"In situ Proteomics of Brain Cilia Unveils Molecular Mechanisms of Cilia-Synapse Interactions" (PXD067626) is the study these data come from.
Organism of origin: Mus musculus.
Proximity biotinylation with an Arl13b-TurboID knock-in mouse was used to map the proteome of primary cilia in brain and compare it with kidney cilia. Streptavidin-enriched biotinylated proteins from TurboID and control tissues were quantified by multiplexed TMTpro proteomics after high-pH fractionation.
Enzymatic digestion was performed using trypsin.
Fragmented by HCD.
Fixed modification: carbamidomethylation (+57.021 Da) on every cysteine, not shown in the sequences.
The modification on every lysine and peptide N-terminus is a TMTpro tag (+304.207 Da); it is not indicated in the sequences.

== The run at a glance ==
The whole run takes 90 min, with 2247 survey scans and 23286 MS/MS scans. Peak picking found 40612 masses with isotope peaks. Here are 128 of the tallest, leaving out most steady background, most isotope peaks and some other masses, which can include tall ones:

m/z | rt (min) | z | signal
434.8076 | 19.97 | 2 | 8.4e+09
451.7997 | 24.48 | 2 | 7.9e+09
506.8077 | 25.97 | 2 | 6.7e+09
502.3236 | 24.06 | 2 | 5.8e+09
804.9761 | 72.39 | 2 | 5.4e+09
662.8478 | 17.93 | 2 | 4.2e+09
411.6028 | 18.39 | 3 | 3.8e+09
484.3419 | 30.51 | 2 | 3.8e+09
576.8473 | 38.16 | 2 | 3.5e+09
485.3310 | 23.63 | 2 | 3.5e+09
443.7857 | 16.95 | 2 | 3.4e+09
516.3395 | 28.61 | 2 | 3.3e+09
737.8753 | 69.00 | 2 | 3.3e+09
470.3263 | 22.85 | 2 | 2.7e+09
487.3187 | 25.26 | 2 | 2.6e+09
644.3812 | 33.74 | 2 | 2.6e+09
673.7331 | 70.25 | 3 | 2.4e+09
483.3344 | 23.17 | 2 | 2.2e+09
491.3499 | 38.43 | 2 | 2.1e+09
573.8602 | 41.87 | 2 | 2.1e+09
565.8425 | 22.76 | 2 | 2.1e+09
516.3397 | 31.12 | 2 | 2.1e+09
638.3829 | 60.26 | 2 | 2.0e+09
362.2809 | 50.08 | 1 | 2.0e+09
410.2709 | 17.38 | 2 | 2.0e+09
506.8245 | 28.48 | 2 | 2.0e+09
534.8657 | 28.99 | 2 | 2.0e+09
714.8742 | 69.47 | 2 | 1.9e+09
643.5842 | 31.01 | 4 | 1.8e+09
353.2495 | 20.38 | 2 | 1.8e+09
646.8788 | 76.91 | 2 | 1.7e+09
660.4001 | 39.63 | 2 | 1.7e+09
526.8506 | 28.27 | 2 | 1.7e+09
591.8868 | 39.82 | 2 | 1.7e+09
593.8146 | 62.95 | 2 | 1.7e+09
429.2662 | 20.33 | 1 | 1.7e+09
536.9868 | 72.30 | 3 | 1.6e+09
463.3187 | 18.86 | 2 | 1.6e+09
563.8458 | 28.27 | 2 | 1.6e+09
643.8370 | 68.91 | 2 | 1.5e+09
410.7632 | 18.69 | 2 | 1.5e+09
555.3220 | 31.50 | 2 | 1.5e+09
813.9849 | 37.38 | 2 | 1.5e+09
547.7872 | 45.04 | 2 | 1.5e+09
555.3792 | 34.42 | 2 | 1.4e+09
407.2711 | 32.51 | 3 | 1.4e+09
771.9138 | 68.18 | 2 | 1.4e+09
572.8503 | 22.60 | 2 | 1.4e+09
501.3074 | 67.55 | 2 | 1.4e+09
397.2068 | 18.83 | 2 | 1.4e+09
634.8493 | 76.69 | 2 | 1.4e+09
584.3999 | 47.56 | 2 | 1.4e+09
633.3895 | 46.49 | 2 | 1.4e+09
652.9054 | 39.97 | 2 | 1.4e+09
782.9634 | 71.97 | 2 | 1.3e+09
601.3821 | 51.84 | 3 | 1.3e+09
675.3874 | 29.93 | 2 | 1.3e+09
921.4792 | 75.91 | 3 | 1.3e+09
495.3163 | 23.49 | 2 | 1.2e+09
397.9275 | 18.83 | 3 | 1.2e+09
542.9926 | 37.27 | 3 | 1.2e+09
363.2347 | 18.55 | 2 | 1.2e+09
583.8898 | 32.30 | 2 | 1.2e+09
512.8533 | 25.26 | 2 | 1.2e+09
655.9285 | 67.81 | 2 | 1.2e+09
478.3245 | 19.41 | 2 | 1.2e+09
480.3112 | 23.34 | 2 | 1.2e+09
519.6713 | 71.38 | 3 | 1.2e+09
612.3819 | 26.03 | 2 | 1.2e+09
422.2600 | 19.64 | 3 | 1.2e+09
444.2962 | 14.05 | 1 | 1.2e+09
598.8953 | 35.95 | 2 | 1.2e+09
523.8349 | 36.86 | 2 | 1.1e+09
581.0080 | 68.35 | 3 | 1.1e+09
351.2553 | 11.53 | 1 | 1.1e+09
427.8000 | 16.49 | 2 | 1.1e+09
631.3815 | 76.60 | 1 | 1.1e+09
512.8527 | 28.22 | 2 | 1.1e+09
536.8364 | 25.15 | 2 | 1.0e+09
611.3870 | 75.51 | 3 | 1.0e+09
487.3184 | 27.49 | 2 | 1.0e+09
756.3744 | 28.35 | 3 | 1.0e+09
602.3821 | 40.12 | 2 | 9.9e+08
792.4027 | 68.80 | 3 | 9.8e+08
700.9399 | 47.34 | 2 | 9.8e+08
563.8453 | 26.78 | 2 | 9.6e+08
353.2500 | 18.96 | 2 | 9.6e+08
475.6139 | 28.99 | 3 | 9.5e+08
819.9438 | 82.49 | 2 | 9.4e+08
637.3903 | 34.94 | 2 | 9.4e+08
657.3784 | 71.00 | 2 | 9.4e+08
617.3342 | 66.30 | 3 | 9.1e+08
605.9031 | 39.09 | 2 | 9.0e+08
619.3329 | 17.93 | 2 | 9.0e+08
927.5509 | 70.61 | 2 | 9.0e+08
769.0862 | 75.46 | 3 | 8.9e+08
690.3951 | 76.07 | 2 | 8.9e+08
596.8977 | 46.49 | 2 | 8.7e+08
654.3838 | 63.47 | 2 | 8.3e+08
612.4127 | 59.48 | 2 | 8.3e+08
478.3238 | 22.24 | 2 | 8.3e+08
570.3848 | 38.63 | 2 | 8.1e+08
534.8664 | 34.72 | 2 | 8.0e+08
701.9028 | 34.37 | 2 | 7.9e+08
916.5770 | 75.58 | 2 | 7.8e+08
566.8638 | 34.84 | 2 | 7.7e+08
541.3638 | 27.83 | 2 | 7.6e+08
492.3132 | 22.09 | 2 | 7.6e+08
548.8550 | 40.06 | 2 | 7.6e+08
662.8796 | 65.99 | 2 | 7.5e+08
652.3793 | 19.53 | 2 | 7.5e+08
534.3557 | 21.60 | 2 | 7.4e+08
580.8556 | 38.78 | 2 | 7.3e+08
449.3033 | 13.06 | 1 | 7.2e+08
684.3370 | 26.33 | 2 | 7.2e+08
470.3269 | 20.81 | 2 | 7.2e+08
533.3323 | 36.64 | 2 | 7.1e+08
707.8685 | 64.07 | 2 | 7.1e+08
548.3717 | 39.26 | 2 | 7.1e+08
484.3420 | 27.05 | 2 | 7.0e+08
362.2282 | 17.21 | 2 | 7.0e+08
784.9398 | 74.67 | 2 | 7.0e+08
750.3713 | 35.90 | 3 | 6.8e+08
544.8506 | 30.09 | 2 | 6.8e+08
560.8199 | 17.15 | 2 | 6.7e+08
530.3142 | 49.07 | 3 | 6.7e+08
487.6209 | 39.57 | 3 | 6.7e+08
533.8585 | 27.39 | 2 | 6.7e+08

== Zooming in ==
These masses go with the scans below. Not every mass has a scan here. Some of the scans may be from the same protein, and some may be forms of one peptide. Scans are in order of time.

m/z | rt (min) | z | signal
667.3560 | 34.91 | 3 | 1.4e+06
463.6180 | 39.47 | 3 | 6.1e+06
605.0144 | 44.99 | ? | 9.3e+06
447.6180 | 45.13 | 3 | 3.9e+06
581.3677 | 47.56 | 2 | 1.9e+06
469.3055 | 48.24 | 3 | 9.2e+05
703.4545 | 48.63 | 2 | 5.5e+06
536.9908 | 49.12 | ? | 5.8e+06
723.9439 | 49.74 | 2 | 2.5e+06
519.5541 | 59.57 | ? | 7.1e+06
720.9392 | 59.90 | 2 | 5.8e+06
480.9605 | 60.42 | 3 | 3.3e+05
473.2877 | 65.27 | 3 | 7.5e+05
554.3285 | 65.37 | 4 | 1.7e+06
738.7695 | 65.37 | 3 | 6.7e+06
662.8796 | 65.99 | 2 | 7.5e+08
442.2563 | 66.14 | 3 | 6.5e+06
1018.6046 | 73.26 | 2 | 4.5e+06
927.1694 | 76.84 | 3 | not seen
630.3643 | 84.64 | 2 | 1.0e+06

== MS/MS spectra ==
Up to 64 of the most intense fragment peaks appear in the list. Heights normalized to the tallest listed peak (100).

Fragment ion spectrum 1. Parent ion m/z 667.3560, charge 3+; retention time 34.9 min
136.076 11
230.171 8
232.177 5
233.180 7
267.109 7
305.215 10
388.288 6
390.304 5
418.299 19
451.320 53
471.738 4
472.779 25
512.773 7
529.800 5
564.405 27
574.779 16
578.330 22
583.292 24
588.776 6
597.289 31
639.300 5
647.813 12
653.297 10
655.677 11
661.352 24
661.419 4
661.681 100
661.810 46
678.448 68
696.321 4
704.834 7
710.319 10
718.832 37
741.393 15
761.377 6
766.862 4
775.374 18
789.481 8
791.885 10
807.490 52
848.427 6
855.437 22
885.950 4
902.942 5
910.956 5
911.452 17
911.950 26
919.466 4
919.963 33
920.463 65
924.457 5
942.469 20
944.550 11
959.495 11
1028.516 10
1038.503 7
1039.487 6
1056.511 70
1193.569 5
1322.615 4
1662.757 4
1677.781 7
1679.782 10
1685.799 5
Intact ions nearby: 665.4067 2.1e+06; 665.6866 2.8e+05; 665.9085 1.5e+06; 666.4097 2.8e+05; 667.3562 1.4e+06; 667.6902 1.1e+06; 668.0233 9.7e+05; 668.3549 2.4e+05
Proposed peptide: LCYNSNHENLK 99%
Peak annotations: y1 451.320, y2 564.405, y3 678.448, y4 807.490, y5 944.550, y5++ 472.779, y6++ 529.800, y10++ 791.885, b1 418.299, b2 578.330, b3 741.393, b4 855.437, b5 942.469, b6 1056.511, b7 1193.569, b7++ 597.289, b8 1322.615, b8++ 661.810, b9++ 718.832, b10++ 775.374, y3-NH3 661.419, y4-H2O 789.481, b5-H2O 924.457, b6-H2O 1038.503, b6-NH3 1039.487, b7-NH3++ 588.776, b8-NH3++ 653.297, b9-NH3++ 710.319, b10-NH3++ 766.862, a1 390.304, a6 1028.516, p-H2O+++ 661.352, p-NH3+++ 661.681, int. HE 267.109, Y immonium 136.076, cleaved tag 305.215

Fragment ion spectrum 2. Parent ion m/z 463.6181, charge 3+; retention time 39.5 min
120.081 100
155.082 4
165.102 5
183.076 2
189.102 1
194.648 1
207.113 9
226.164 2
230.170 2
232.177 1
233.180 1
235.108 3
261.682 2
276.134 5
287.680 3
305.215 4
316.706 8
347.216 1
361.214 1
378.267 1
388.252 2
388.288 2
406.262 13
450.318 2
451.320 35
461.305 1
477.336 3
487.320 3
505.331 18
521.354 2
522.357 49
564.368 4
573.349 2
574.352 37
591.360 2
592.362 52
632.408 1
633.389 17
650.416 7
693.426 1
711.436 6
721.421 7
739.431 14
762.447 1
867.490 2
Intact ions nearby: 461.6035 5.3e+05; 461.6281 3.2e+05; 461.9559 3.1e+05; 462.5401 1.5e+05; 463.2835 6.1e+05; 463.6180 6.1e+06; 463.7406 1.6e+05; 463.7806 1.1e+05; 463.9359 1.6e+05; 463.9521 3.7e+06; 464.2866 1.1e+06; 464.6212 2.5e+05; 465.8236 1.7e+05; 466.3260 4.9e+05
Proposed peptide: TVSFQAK 99%
Peak annotations: y1 451.320, y1++ 226.164, y2 522.357, y2++ 261.682, y3 650.416, b1 406.262, b2 505.331, b3 592.362, b4 739.431, b5 867.490, y3-H2O 632.408, y3-NH3 633.389, b2-H2O 487.320, b3-H2O 574.352, b4-H2O 721.421, a1 378.267, a2 477.336, a3 564.368, a4 711.436, int. SF-CO 207.113, int. SF 235.108, int. FQ 276.134, F immonium 120.081, cleaved tag 305.215

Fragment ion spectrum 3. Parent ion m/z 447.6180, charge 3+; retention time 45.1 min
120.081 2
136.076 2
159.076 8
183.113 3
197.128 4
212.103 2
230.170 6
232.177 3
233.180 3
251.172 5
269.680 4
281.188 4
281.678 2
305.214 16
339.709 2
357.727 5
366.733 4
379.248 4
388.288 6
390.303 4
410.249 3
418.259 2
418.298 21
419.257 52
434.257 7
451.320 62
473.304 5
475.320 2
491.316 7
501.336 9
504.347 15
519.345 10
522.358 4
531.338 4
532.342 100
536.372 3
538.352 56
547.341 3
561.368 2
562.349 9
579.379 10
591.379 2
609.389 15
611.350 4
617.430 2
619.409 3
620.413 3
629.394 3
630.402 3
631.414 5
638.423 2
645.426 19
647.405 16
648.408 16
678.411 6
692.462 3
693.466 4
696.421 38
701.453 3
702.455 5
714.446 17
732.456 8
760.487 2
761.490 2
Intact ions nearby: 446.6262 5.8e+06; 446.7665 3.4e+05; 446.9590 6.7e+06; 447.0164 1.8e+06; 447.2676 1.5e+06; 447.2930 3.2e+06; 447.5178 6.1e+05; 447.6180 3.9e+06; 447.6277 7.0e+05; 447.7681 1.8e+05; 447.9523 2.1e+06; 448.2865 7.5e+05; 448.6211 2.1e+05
Proposed peptide: NLLSASK 99%
Peak annotations: y1 451.320, y2 538.352, y2++ 269.680, y3 609.389, y4 696.421, b1 419.257, b2 532.342, b3 645.426, b4 732.456, y3-H2O 591.379, y4-H2O 678.411, y4-H2O++ 339.709, b4-H2O 714.446, a2 504.347, a3 617.430, int. SA 159.076, cleaved tag 305.214

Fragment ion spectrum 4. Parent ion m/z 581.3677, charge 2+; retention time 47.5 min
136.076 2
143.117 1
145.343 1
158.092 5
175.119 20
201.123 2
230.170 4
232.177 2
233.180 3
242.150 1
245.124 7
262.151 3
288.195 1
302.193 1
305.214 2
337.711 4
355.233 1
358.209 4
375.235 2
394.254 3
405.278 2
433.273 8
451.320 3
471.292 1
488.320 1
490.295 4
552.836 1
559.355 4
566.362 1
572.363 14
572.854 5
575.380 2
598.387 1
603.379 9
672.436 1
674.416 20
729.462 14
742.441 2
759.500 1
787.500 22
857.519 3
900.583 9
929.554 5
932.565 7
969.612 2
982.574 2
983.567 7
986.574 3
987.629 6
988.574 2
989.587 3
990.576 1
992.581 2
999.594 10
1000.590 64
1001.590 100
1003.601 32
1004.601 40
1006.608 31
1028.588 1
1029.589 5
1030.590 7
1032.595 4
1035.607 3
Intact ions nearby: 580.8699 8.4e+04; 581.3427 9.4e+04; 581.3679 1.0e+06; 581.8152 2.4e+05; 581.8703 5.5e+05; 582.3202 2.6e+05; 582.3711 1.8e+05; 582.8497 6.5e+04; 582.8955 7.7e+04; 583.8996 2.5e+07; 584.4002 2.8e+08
Proposed peptide: QGIALLSR 99%
Peak annotations: y1 175.119, y2 262.151, y3 375.235, y4 488.320, y5 559.355, y6 672.436, y7 729.462, b1 433.273, b2 490.295, b3 603.379, b4 674.416, b5 787.500, b6 900.583, y1-NH3 158.092, y2-NH3 245.124, y3-NH3 358.209, y4-NH3 471.292, b7-H2O 969.612, a1 405.278, a3 575.380, a5 759.500, p-H2O++ 572.363, p-NH3++ 572.854, int. GIA 242.150, int. GIAL 355.233, cleaved tag 305.214

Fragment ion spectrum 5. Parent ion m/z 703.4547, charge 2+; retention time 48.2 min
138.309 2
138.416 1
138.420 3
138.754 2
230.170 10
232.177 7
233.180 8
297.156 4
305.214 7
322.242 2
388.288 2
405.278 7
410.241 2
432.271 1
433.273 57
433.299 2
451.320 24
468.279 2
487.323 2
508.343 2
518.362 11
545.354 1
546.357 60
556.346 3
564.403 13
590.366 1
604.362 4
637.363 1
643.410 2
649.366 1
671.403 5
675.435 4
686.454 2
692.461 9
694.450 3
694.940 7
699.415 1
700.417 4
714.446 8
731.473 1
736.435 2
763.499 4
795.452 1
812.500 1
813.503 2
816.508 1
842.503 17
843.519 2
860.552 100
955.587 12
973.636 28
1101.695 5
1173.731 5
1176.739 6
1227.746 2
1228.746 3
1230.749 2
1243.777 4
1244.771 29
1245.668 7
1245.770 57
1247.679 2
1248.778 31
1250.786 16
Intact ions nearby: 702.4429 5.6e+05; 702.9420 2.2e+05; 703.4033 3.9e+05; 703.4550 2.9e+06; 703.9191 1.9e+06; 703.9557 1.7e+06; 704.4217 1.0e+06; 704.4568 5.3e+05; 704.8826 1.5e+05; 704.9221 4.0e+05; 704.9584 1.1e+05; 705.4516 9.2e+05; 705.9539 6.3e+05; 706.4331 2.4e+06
Proposed peptide: QLPAQLK 99%
Peak annotations: y1 451.320, y2 564.403, y3 692.461, y4 763.499, y5 860.552, y6 973.636, y6++ 487.323, b1 433.273, b2 546.357, b3 643.410, b4 714.446, b5 842.503, b6 955.587, y3-NH3 675.435, y5-NH3 843.519, a1 405.278, a2 518.362, a4 686.454, p-H2O++ 694.450, p-NH3++ 694.940, int. PAQ 297.156, int. LPAQ 410.241, cleaved tag 305.214

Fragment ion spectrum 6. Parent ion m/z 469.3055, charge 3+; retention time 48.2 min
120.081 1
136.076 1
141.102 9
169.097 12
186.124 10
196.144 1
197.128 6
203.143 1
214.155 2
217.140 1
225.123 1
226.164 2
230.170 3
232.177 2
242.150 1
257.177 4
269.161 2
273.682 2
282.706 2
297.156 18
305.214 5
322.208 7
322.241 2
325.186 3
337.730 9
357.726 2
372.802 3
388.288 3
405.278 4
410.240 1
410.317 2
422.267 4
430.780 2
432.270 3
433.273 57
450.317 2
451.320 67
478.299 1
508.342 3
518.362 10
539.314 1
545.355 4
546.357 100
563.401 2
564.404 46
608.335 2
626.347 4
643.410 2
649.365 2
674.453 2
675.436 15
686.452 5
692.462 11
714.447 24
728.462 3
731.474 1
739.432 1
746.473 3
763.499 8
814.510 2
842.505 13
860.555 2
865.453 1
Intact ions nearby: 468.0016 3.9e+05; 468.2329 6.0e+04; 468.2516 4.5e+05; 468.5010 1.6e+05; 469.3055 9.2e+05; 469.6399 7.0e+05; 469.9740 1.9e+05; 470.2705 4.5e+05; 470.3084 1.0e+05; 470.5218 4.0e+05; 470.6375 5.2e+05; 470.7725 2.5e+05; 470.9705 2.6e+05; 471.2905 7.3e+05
The same neutral mass as scan 5, in a different charge state and at about the same time. The peaks in common include scan 5's b3, b4, b5, y1, y2, y3, y4 and y5.
Proposed peptide: QLPAQLK 99%
Peak annotations: y1 451.320, y1++ 226.164, y2 564.404, y2++ 282.706, y3 692.462, y4 763.499, y5 860.555, y5++ 430.780, b1 433.273, b2 546.357, b3 643.410, b4 714.447, b5 842.505, y3-H2O 674.453, y3-NH3 675.436, y4-NH3 746.473, y5-NH3++ 422.267, a1 405.278, a2 518.362, a4 686.452, a5 814.510, int. PA-CO 141.102, int. PA 169.097, int. QL-CO 214.155, int. QL 242.150, int. PAQ 297.156, int. LPAQ 410.240, cleaved tag 305.214

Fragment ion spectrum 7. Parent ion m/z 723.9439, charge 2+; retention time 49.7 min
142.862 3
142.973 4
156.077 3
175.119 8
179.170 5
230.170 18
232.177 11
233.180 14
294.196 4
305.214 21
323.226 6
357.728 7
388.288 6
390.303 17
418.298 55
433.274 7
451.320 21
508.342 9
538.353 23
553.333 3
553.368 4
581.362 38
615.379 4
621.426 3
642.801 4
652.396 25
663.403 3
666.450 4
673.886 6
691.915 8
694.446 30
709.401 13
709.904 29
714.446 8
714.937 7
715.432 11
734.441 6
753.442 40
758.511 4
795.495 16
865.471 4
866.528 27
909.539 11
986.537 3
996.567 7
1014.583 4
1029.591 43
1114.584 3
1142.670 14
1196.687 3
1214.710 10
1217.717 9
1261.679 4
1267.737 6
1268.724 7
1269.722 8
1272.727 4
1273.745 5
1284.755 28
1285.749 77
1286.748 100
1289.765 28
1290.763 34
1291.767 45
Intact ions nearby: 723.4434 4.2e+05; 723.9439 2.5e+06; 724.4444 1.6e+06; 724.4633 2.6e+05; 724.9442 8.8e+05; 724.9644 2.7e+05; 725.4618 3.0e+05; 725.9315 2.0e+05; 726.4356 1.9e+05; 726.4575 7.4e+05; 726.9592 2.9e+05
Proposed peptide: LYLTNSK 99%
Peak annotations: y1 451.320, y2 538.353, y3 652.396, y4 753.442, y5 866.528, y6 1029.591, b1 418.298, b2 581.362, b3 694.446, b4 795.495, b5 909.539, b6 996.567, a1 390.303, a2 553.368, a3 666.450, p-H2O++ 714.937, p-NH3++ 715.432, cleaved tag 305.214

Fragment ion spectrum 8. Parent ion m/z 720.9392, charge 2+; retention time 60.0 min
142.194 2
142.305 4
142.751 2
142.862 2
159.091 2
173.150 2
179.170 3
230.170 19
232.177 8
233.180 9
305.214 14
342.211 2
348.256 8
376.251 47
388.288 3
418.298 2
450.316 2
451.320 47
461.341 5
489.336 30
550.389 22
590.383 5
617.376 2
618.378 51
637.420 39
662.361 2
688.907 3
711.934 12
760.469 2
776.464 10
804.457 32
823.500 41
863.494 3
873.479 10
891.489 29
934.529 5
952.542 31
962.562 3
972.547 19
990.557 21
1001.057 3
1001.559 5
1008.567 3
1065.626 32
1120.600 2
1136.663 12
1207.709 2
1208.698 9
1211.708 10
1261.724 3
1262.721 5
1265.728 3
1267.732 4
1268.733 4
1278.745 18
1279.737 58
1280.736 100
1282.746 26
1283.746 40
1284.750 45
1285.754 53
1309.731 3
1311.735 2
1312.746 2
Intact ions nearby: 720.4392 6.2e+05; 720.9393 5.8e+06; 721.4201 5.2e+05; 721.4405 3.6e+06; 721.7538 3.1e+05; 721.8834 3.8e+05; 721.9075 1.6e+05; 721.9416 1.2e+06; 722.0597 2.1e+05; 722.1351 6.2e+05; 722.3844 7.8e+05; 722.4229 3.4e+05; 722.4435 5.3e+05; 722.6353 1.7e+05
Proposed peptide: AIEWSVK 99%
Peak annotations: y1 451.320, y2 550.389, y3 637.420, y4 823.500, y5 952.542, y6 1065.626, b1 376.251, b2 489.336, b3 618.378, b4 804.457, b5 891.489, b6 990.557, y5-H2O 934.529, b5-H2O 873.479, b6-H2O 972.547, a1 348.256, a2 461.341, a3 590.383, a4 776.464, a5 863.494, a6 962.562, p-H2O++ 711.934, W immonium 159.091, cleaved tag 305.214

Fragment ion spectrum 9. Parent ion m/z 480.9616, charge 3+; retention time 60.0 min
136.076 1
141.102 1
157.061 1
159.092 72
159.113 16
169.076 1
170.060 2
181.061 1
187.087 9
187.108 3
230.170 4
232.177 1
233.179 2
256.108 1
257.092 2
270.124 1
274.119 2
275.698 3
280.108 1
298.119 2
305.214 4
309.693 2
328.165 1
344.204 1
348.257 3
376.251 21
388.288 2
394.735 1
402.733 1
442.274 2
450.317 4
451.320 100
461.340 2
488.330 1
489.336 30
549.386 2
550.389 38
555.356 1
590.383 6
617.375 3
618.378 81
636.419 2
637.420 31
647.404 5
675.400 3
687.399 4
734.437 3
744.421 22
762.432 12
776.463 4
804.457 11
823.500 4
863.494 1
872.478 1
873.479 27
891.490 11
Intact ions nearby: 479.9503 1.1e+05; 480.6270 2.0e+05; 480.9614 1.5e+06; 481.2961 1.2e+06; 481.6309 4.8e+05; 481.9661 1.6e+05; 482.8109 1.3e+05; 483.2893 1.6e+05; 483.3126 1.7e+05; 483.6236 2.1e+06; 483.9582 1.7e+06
The same neutral mass as scan 8, in a different charge state and at about the same time. Shared peaks include that scan's b2, b3, b4, b5, y1, y2, y3 and y4.
Proposed peptide: AIEWSVK 99%
Peak annotations: y1 451.320, y2 550.389, y2++ 275.698, y3 637.420, y4 823.500, b1 376.251, b2 489.336, b3 618.378, b4 804.457, b5 891.490, b5-H2O 873.479, a1 348.257, a2 461.340, a3 590.383, a4 776.463, a5 863.494, int. SV-CO 159.113, int. SV 187.108, int. WS-H2O 256.108, int. WS 274.119, W immonium 159.092, cleaved tag 305.214

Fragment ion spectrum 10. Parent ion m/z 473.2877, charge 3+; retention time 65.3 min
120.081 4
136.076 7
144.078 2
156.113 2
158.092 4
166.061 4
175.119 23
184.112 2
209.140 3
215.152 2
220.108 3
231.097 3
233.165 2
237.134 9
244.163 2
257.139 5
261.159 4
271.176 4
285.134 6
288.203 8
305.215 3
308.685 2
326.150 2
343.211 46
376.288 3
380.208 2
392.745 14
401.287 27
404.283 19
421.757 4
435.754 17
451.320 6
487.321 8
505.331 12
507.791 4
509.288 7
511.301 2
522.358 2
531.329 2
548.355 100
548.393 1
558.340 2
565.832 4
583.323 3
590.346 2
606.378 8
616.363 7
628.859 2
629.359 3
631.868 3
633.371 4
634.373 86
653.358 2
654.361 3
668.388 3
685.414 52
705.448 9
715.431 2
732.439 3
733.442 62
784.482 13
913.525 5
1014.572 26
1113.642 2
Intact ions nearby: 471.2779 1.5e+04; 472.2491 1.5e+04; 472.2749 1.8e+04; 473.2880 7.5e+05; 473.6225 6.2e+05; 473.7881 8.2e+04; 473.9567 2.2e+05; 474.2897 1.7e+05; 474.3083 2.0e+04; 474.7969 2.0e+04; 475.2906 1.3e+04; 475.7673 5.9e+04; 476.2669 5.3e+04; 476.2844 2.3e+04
Proposed peptide: VTEVHFLLR 99%
Peak annotations: y1 175.119, y2 288.203, y3 401.287, y4 548.355, y5 685.414, y5++ 343.211, y6 784.482, y6++ 392.745, y7 913.525, y8 1014.572, y8++ 507.791, b1 404.283, b2 505.331, b3 634.373, b4 733.442, b5++ 435.754, b6++ 509.288, b7++ 565.832, y1-NH3 158.092, y2-NH3 271.176, y4-NH3 531.329, y5-NH3 668.388, b2-H2O 487.321, b3-H2O 616.363, b4-H2O 715.431, a1 376.288, a3 606.378, a4 705.448, int. VH-CO 209.140, int. TE 231.097, int. FL-CO 233.165, int. VH 237.134, int. HF-CO 257.139, int. FL 261.159, int. HF 285.134, int. HFLL 511.301, F immonium 120.081, cleaved tag 305.215

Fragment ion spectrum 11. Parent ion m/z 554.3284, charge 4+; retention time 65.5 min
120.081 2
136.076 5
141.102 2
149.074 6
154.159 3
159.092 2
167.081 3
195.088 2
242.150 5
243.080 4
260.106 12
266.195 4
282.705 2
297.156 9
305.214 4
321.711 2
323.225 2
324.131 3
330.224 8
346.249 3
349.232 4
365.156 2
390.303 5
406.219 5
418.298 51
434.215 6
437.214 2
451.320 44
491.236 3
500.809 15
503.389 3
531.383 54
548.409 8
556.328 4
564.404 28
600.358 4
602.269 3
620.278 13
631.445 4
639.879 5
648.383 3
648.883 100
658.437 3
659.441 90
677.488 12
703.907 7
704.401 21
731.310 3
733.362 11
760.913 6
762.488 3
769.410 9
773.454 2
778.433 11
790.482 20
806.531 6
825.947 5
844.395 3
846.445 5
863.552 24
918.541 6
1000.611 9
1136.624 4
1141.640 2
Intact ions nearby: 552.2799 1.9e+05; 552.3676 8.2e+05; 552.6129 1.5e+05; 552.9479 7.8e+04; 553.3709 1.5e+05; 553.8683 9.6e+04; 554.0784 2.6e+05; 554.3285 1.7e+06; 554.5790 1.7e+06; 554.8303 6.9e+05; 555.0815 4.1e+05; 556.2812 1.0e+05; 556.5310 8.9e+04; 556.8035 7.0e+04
Proposed peptide: LLQMQPAQHGEIIK 99%
Peak annotations: y1 451.320, y2 564.404, y2++ 282.705, y3 677.488, y4 806.531, y5 863.552, y6 1000.611, y6++ 500.809, y8++ 600.358, y9++ 648.883, y11++ 778.433, b1 418.298, b2 531.383, b3 659.441, b4 790.482, b5 918.541, b11++ 769.410, b12++ 825.947, y7-NH3++ 556.328, y9-H2O++ 639.879, y10-H2O++ 703.907, y10-NH3++ 704.401, b4-NH3 773.454, a1 390.303, a2 503.389, a3 631.445, a4 762.488, int. HG 195.088, int. LQ 242.150, int. QM 260.106, int. QPA 297.156, int. HGE 324.131, int. PAQH 434.215, int. HGEI 437.214, int. PAQHG 491.236, int. PAQHGE 620.278, cleaved tag 305.214

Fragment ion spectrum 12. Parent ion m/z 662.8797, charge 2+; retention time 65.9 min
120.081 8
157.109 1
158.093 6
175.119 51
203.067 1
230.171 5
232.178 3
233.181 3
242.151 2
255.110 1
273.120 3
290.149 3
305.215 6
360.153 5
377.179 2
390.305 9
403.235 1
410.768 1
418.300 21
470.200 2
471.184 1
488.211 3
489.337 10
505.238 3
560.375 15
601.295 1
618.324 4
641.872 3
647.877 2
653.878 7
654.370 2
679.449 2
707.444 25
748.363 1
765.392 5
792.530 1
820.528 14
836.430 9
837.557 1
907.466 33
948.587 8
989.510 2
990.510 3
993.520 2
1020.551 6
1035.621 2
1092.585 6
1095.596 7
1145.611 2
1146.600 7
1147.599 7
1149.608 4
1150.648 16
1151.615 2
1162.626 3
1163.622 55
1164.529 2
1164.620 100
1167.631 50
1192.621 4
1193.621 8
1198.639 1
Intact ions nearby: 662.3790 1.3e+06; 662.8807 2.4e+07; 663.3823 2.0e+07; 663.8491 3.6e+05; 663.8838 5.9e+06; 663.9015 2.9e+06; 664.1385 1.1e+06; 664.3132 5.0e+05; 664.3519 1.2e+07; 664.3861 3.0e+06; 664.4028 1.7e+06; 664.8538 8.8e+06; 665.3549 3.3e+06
Proposed peptide: IAAFLQSDR 99%
Peak annotations: y1 175.119, y2 290.149, y3 377.179, y4 505.238, y5 618.324, y6 765.392, y7 836.430, y8 907.466, b1 418.300, b2 489.337, b3 560.375, b4 707.444, b5 820.528, b6 948.587, b7 1035.621, b8 1150.648, y1-H2O 157.109, y1-NH3 158.093, y2-NH3 273.120, y3-NH3 360.153, y4-NH3 488.211, y5-NH3 601.295, y6-NH3 748.363, a1 390.305, a4 679.449, a5 792.530, p-H2O++ 653.878, p-NH3++ 654.370, int. SD 203.067, int. LQ 242.151, int. AAFL 403.235, F immonium 120.081, cleaved tag 305.215

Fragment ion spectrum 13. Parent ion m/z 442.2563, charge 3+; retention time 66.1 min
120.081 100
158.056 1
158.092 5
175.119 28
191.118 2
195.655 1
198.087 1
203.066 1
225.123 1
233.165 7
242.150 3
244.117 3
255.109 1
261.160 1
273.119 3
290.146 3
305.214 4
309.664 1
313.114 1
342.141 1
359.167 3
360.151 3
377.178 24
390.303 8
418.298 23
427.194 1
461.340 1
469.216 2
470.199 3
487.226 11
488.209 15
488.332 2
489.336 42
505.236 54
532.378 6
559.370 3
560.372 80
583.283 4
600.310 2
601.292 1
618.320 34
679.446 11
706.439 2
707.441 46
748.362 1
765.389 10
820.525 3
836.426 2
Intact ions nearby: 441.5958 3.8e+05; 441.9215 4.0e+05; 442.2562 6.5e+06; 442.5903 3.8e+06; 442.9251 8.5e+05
The same neutral mass as scan 12, in a different charge state and at about the same time. The peaks in common include that scan's b5, y1, y2, y3, y4, y5, y6 and y7.
Proposed peptide: IAAFLQSDR 99%
Peak annotations: y1 175.119, y2 290.146, y3 377.178, y4 505.236, y5 618.320, y5++ 309.664, y6 765.389, y7 836.426, b1 418.298, b2 489.336, b3 560.372, b4 707.441, b5 820.525, y1-NH3 158.092, y2-NH3 273.119, y3-H2O 359.167, y3-NH3 360.151, y4-H2O 487.226, y4-NH3 488.209, y4-H2O++ 244.117, y5-H2O 600.310, y5-NH3 601.292, y6-NH3 748.362, a1 390.303, a2 461.340, a3 532.378, a4 679.446, int. SD 203.066, int. FL-CO 233.165, int. LQ 242.150, int. FL 261.160, F immonium 120.081, cleaved tag 305.214

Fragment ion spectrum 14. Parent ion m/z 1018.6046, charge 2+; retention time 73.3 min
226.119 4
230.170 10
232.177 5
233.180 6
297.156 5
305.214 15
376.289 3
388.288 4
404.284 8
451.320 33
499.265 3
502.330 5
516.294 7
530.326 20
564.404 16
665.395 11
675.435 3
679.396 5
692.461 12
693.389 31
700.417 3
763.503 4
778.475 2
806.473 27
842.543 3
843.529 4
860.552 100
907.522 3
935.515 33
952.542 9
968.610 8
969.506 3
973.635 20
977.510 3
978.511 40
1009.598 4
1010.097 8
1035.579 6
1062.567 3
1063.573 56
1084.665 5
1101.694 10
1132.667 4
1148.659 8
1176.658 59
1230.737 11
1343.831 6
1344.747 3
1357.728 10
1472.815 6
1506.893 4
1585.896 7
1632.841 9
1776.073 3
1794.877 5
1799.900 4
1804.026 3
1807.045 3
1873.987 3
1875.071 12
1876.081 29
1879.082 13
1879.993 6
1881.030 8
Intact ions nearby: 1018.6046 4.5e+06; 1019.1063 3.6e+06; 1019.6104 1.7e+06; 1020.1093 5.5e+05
Against scan 5, the neutral mass is about 630.30 Da heavier. The peaks in common include that scan's y1, y2, y3, y4, y5 and y6. Moved by the same mass: scan 5's b1 to 1063.573 (b6 here), b2 to 1176.658 (b7 here), b4 to 1344.747 (b9 here), b5 to 1472.815 (b10 here), b6 to 1585.896 (b11 here).
Proposed peptide: PQYLEQLPAQLK 99%
Peak annotations: y1 451.320, y2 564.404, y3 692.461, y4 763.503, y5 860.552, y6 973.635, y7 1101.694, y8 1230.737, y9 1343.831, y10 1506.893, b2 530.326, b3 693.389, b4 806.473, b5 935.515, b6 1063.573, b7 1176.658, b9 1344.747, b10 1472.815, b11 1585.896, y3-NH3 675.435, y5-NH3 843.529, y7-NH3 1084.665, a2 502.330, a3 665.395, a4 778.475, a5 907.522, a6 1035.579, a7 1148.659, p-H2O++ 1009.598, p-NH3++ 1010.097, int. PAQ 297.156, cleaved tag 305.214

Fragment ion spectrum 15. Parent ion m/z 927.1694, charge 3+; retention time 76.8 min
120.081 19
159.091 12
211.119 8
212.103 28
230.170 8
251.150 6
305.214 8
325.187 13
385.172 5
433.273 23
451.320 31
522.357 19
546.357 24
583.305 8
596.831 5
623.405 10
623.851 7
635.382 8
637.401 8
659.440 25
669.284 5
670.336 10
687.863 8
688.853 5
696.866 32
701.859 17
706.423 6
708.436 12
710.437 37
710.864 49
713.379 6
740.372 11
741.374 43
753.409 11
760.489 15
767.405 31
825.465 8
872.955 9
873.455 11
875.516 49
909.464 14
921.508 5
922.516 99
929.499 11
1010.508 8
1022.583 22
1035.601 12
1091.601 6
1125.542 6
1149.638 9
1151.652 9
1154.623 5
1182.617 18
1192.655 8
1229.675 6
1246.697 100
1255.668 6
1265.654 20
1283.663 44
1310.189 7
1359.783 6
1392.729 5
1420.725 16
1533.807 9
Proposed peptide: QLLTDFCTHLPNLPDSTAK 99%
Peak annotations: y1 451.320, y2 522.357, y3 623.405, y4 710.437, y5 825.465, y6 922.516, y7 1035.601, y8 1149.638, y9 1246.697, y9++ 623.851, y10 1359.783, y15++ 1010.508, b1 433.273, b2 546.357, b3 659.440, b4 760.489, b5 875.516, b6 1022.583, b7 1182.617, b8 1283.663, b9 1420.725, b9++ 710.864, b10 1533.807, b10++ 767.405, b12++ 872.955, b13++ 929.499, y9-NH3 1229.675, b8-H2O 1265.654, b9-H2O++ 701.859, a7 1154.623, a8 1255.668, a9 1392.729, int. PN 212.103, int. HL 251.150, int. LPN 325.187, F immonium 120.081, cleaved tag 305.214, b12++ iso1 873.455

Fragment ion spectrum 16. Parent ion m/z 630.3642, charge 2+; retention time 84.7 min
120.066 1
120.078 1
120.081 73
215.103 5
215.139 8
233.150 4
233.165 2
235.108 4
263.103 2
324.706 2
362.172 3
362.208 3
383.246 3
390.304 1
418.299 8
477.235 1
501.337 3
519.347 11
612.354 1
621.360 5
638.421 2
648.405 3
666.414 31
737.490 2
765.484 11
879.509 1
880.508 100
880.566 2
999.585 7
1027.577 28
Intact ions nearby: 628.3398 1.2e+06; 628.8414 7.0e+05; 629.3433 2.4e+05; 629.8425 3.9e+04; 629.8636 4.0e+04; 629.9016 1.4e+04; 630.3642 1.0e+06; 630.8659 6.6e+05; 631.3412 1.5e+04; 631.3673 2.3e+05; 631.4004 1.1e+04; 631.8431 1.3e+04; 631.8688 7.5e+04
Proposed peptide: LTFVDFLT 99%
Peak annotations: y1 120.066, y2 233.150, b1 418.299, b2 519.347, b3 666.414, b4 765.484, b5 880.508, b6 1027.577, y2-H2O 215.139, y3-H2O 362.208, y4-H2O 477.235, b2-H2O 501.337, b3-H2O 648.405, a1 390.304, a3 638.421, a4 737.490, a6 999.585, p-H2O++ 621.360, int. VD 215.103, int. DF-CO 235.108, int. DF 263.103, int. FVD 362.172, F immonium 120.081

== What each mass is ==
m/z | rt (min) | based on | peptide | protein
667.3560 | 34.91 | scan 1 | LCYNSNHENLK | Gstm5
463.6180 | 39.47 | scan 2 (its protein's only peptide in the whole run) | TVSFQAK | Mrpl57 (rests on one peptide)
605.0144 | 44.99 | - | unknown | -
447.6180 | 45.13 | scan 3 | NLLSASK | Cops4 (or a close relative)
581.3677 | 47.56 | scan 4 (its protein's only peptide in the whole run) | QGIALLSR | Snx30 (rests on one peptide)
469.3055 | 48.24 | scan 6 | QLPAQLK | Gstm5
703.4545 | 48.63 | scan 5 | QLPAQLK | Gstm5
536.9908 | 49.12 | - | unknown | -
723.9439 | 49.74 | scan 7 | LYLTNSK | Ap3b2 (or a close relative)
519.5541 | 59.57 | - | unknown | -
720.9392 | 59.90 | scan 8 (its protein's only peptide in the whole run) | AIEWSVK | Ppme1 (rests on one peptide)
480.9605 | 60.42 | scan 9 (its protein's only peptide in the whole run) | AIEWSVK | Ppme1 (rests on one peptide)
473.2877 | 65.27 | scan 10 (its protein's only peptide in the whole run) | VTEVHFLLR | Extl3 (rests on one peptide)
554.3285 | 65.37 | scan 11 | LLQMQPAQHGEIIK | Ap3b2
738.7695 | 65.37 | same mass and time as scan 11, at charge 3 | LLQMQPAQHGEIIK | Ap3b2
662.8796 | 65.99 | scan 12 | IAAFLQSDR | Gstm5
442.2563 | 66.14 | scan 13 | IAAFLQSDR | Gstm5
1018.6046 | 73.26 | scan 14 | PQYLEQLPAQLK | Gstm5
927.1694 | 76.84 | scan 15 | QLLTDFCTHLPNLPDSTAK | Cops4
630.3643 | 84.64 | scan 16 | LTFVDFLT | Gstm5

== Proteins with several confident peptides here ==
- Scans 1, 5, 6, 12, 13, 14 and 16: 5 peptides of Glutathione S-transferase Mu 5 (Gstm5, P48774). These scans cover residues 117-139, 156-163 and 197-205 of its 224 residues.
- Scans 3 and 15: 2 peptides of COP9 signalosome complex subunit 4 (Cops4, O88544). These scans cover residues 64-82 and 308-314 of its 406 residues. 1 of the peptides could also come from a close relative.
- Scans 7 and 11: 2 peptides of AP-3 complex subunit beta-2 (Ap3b2, Q9JME5). These scans cover residues 473-486 and 548-554 of its 1082 residues. 1 of the peptides could also come from a close relative.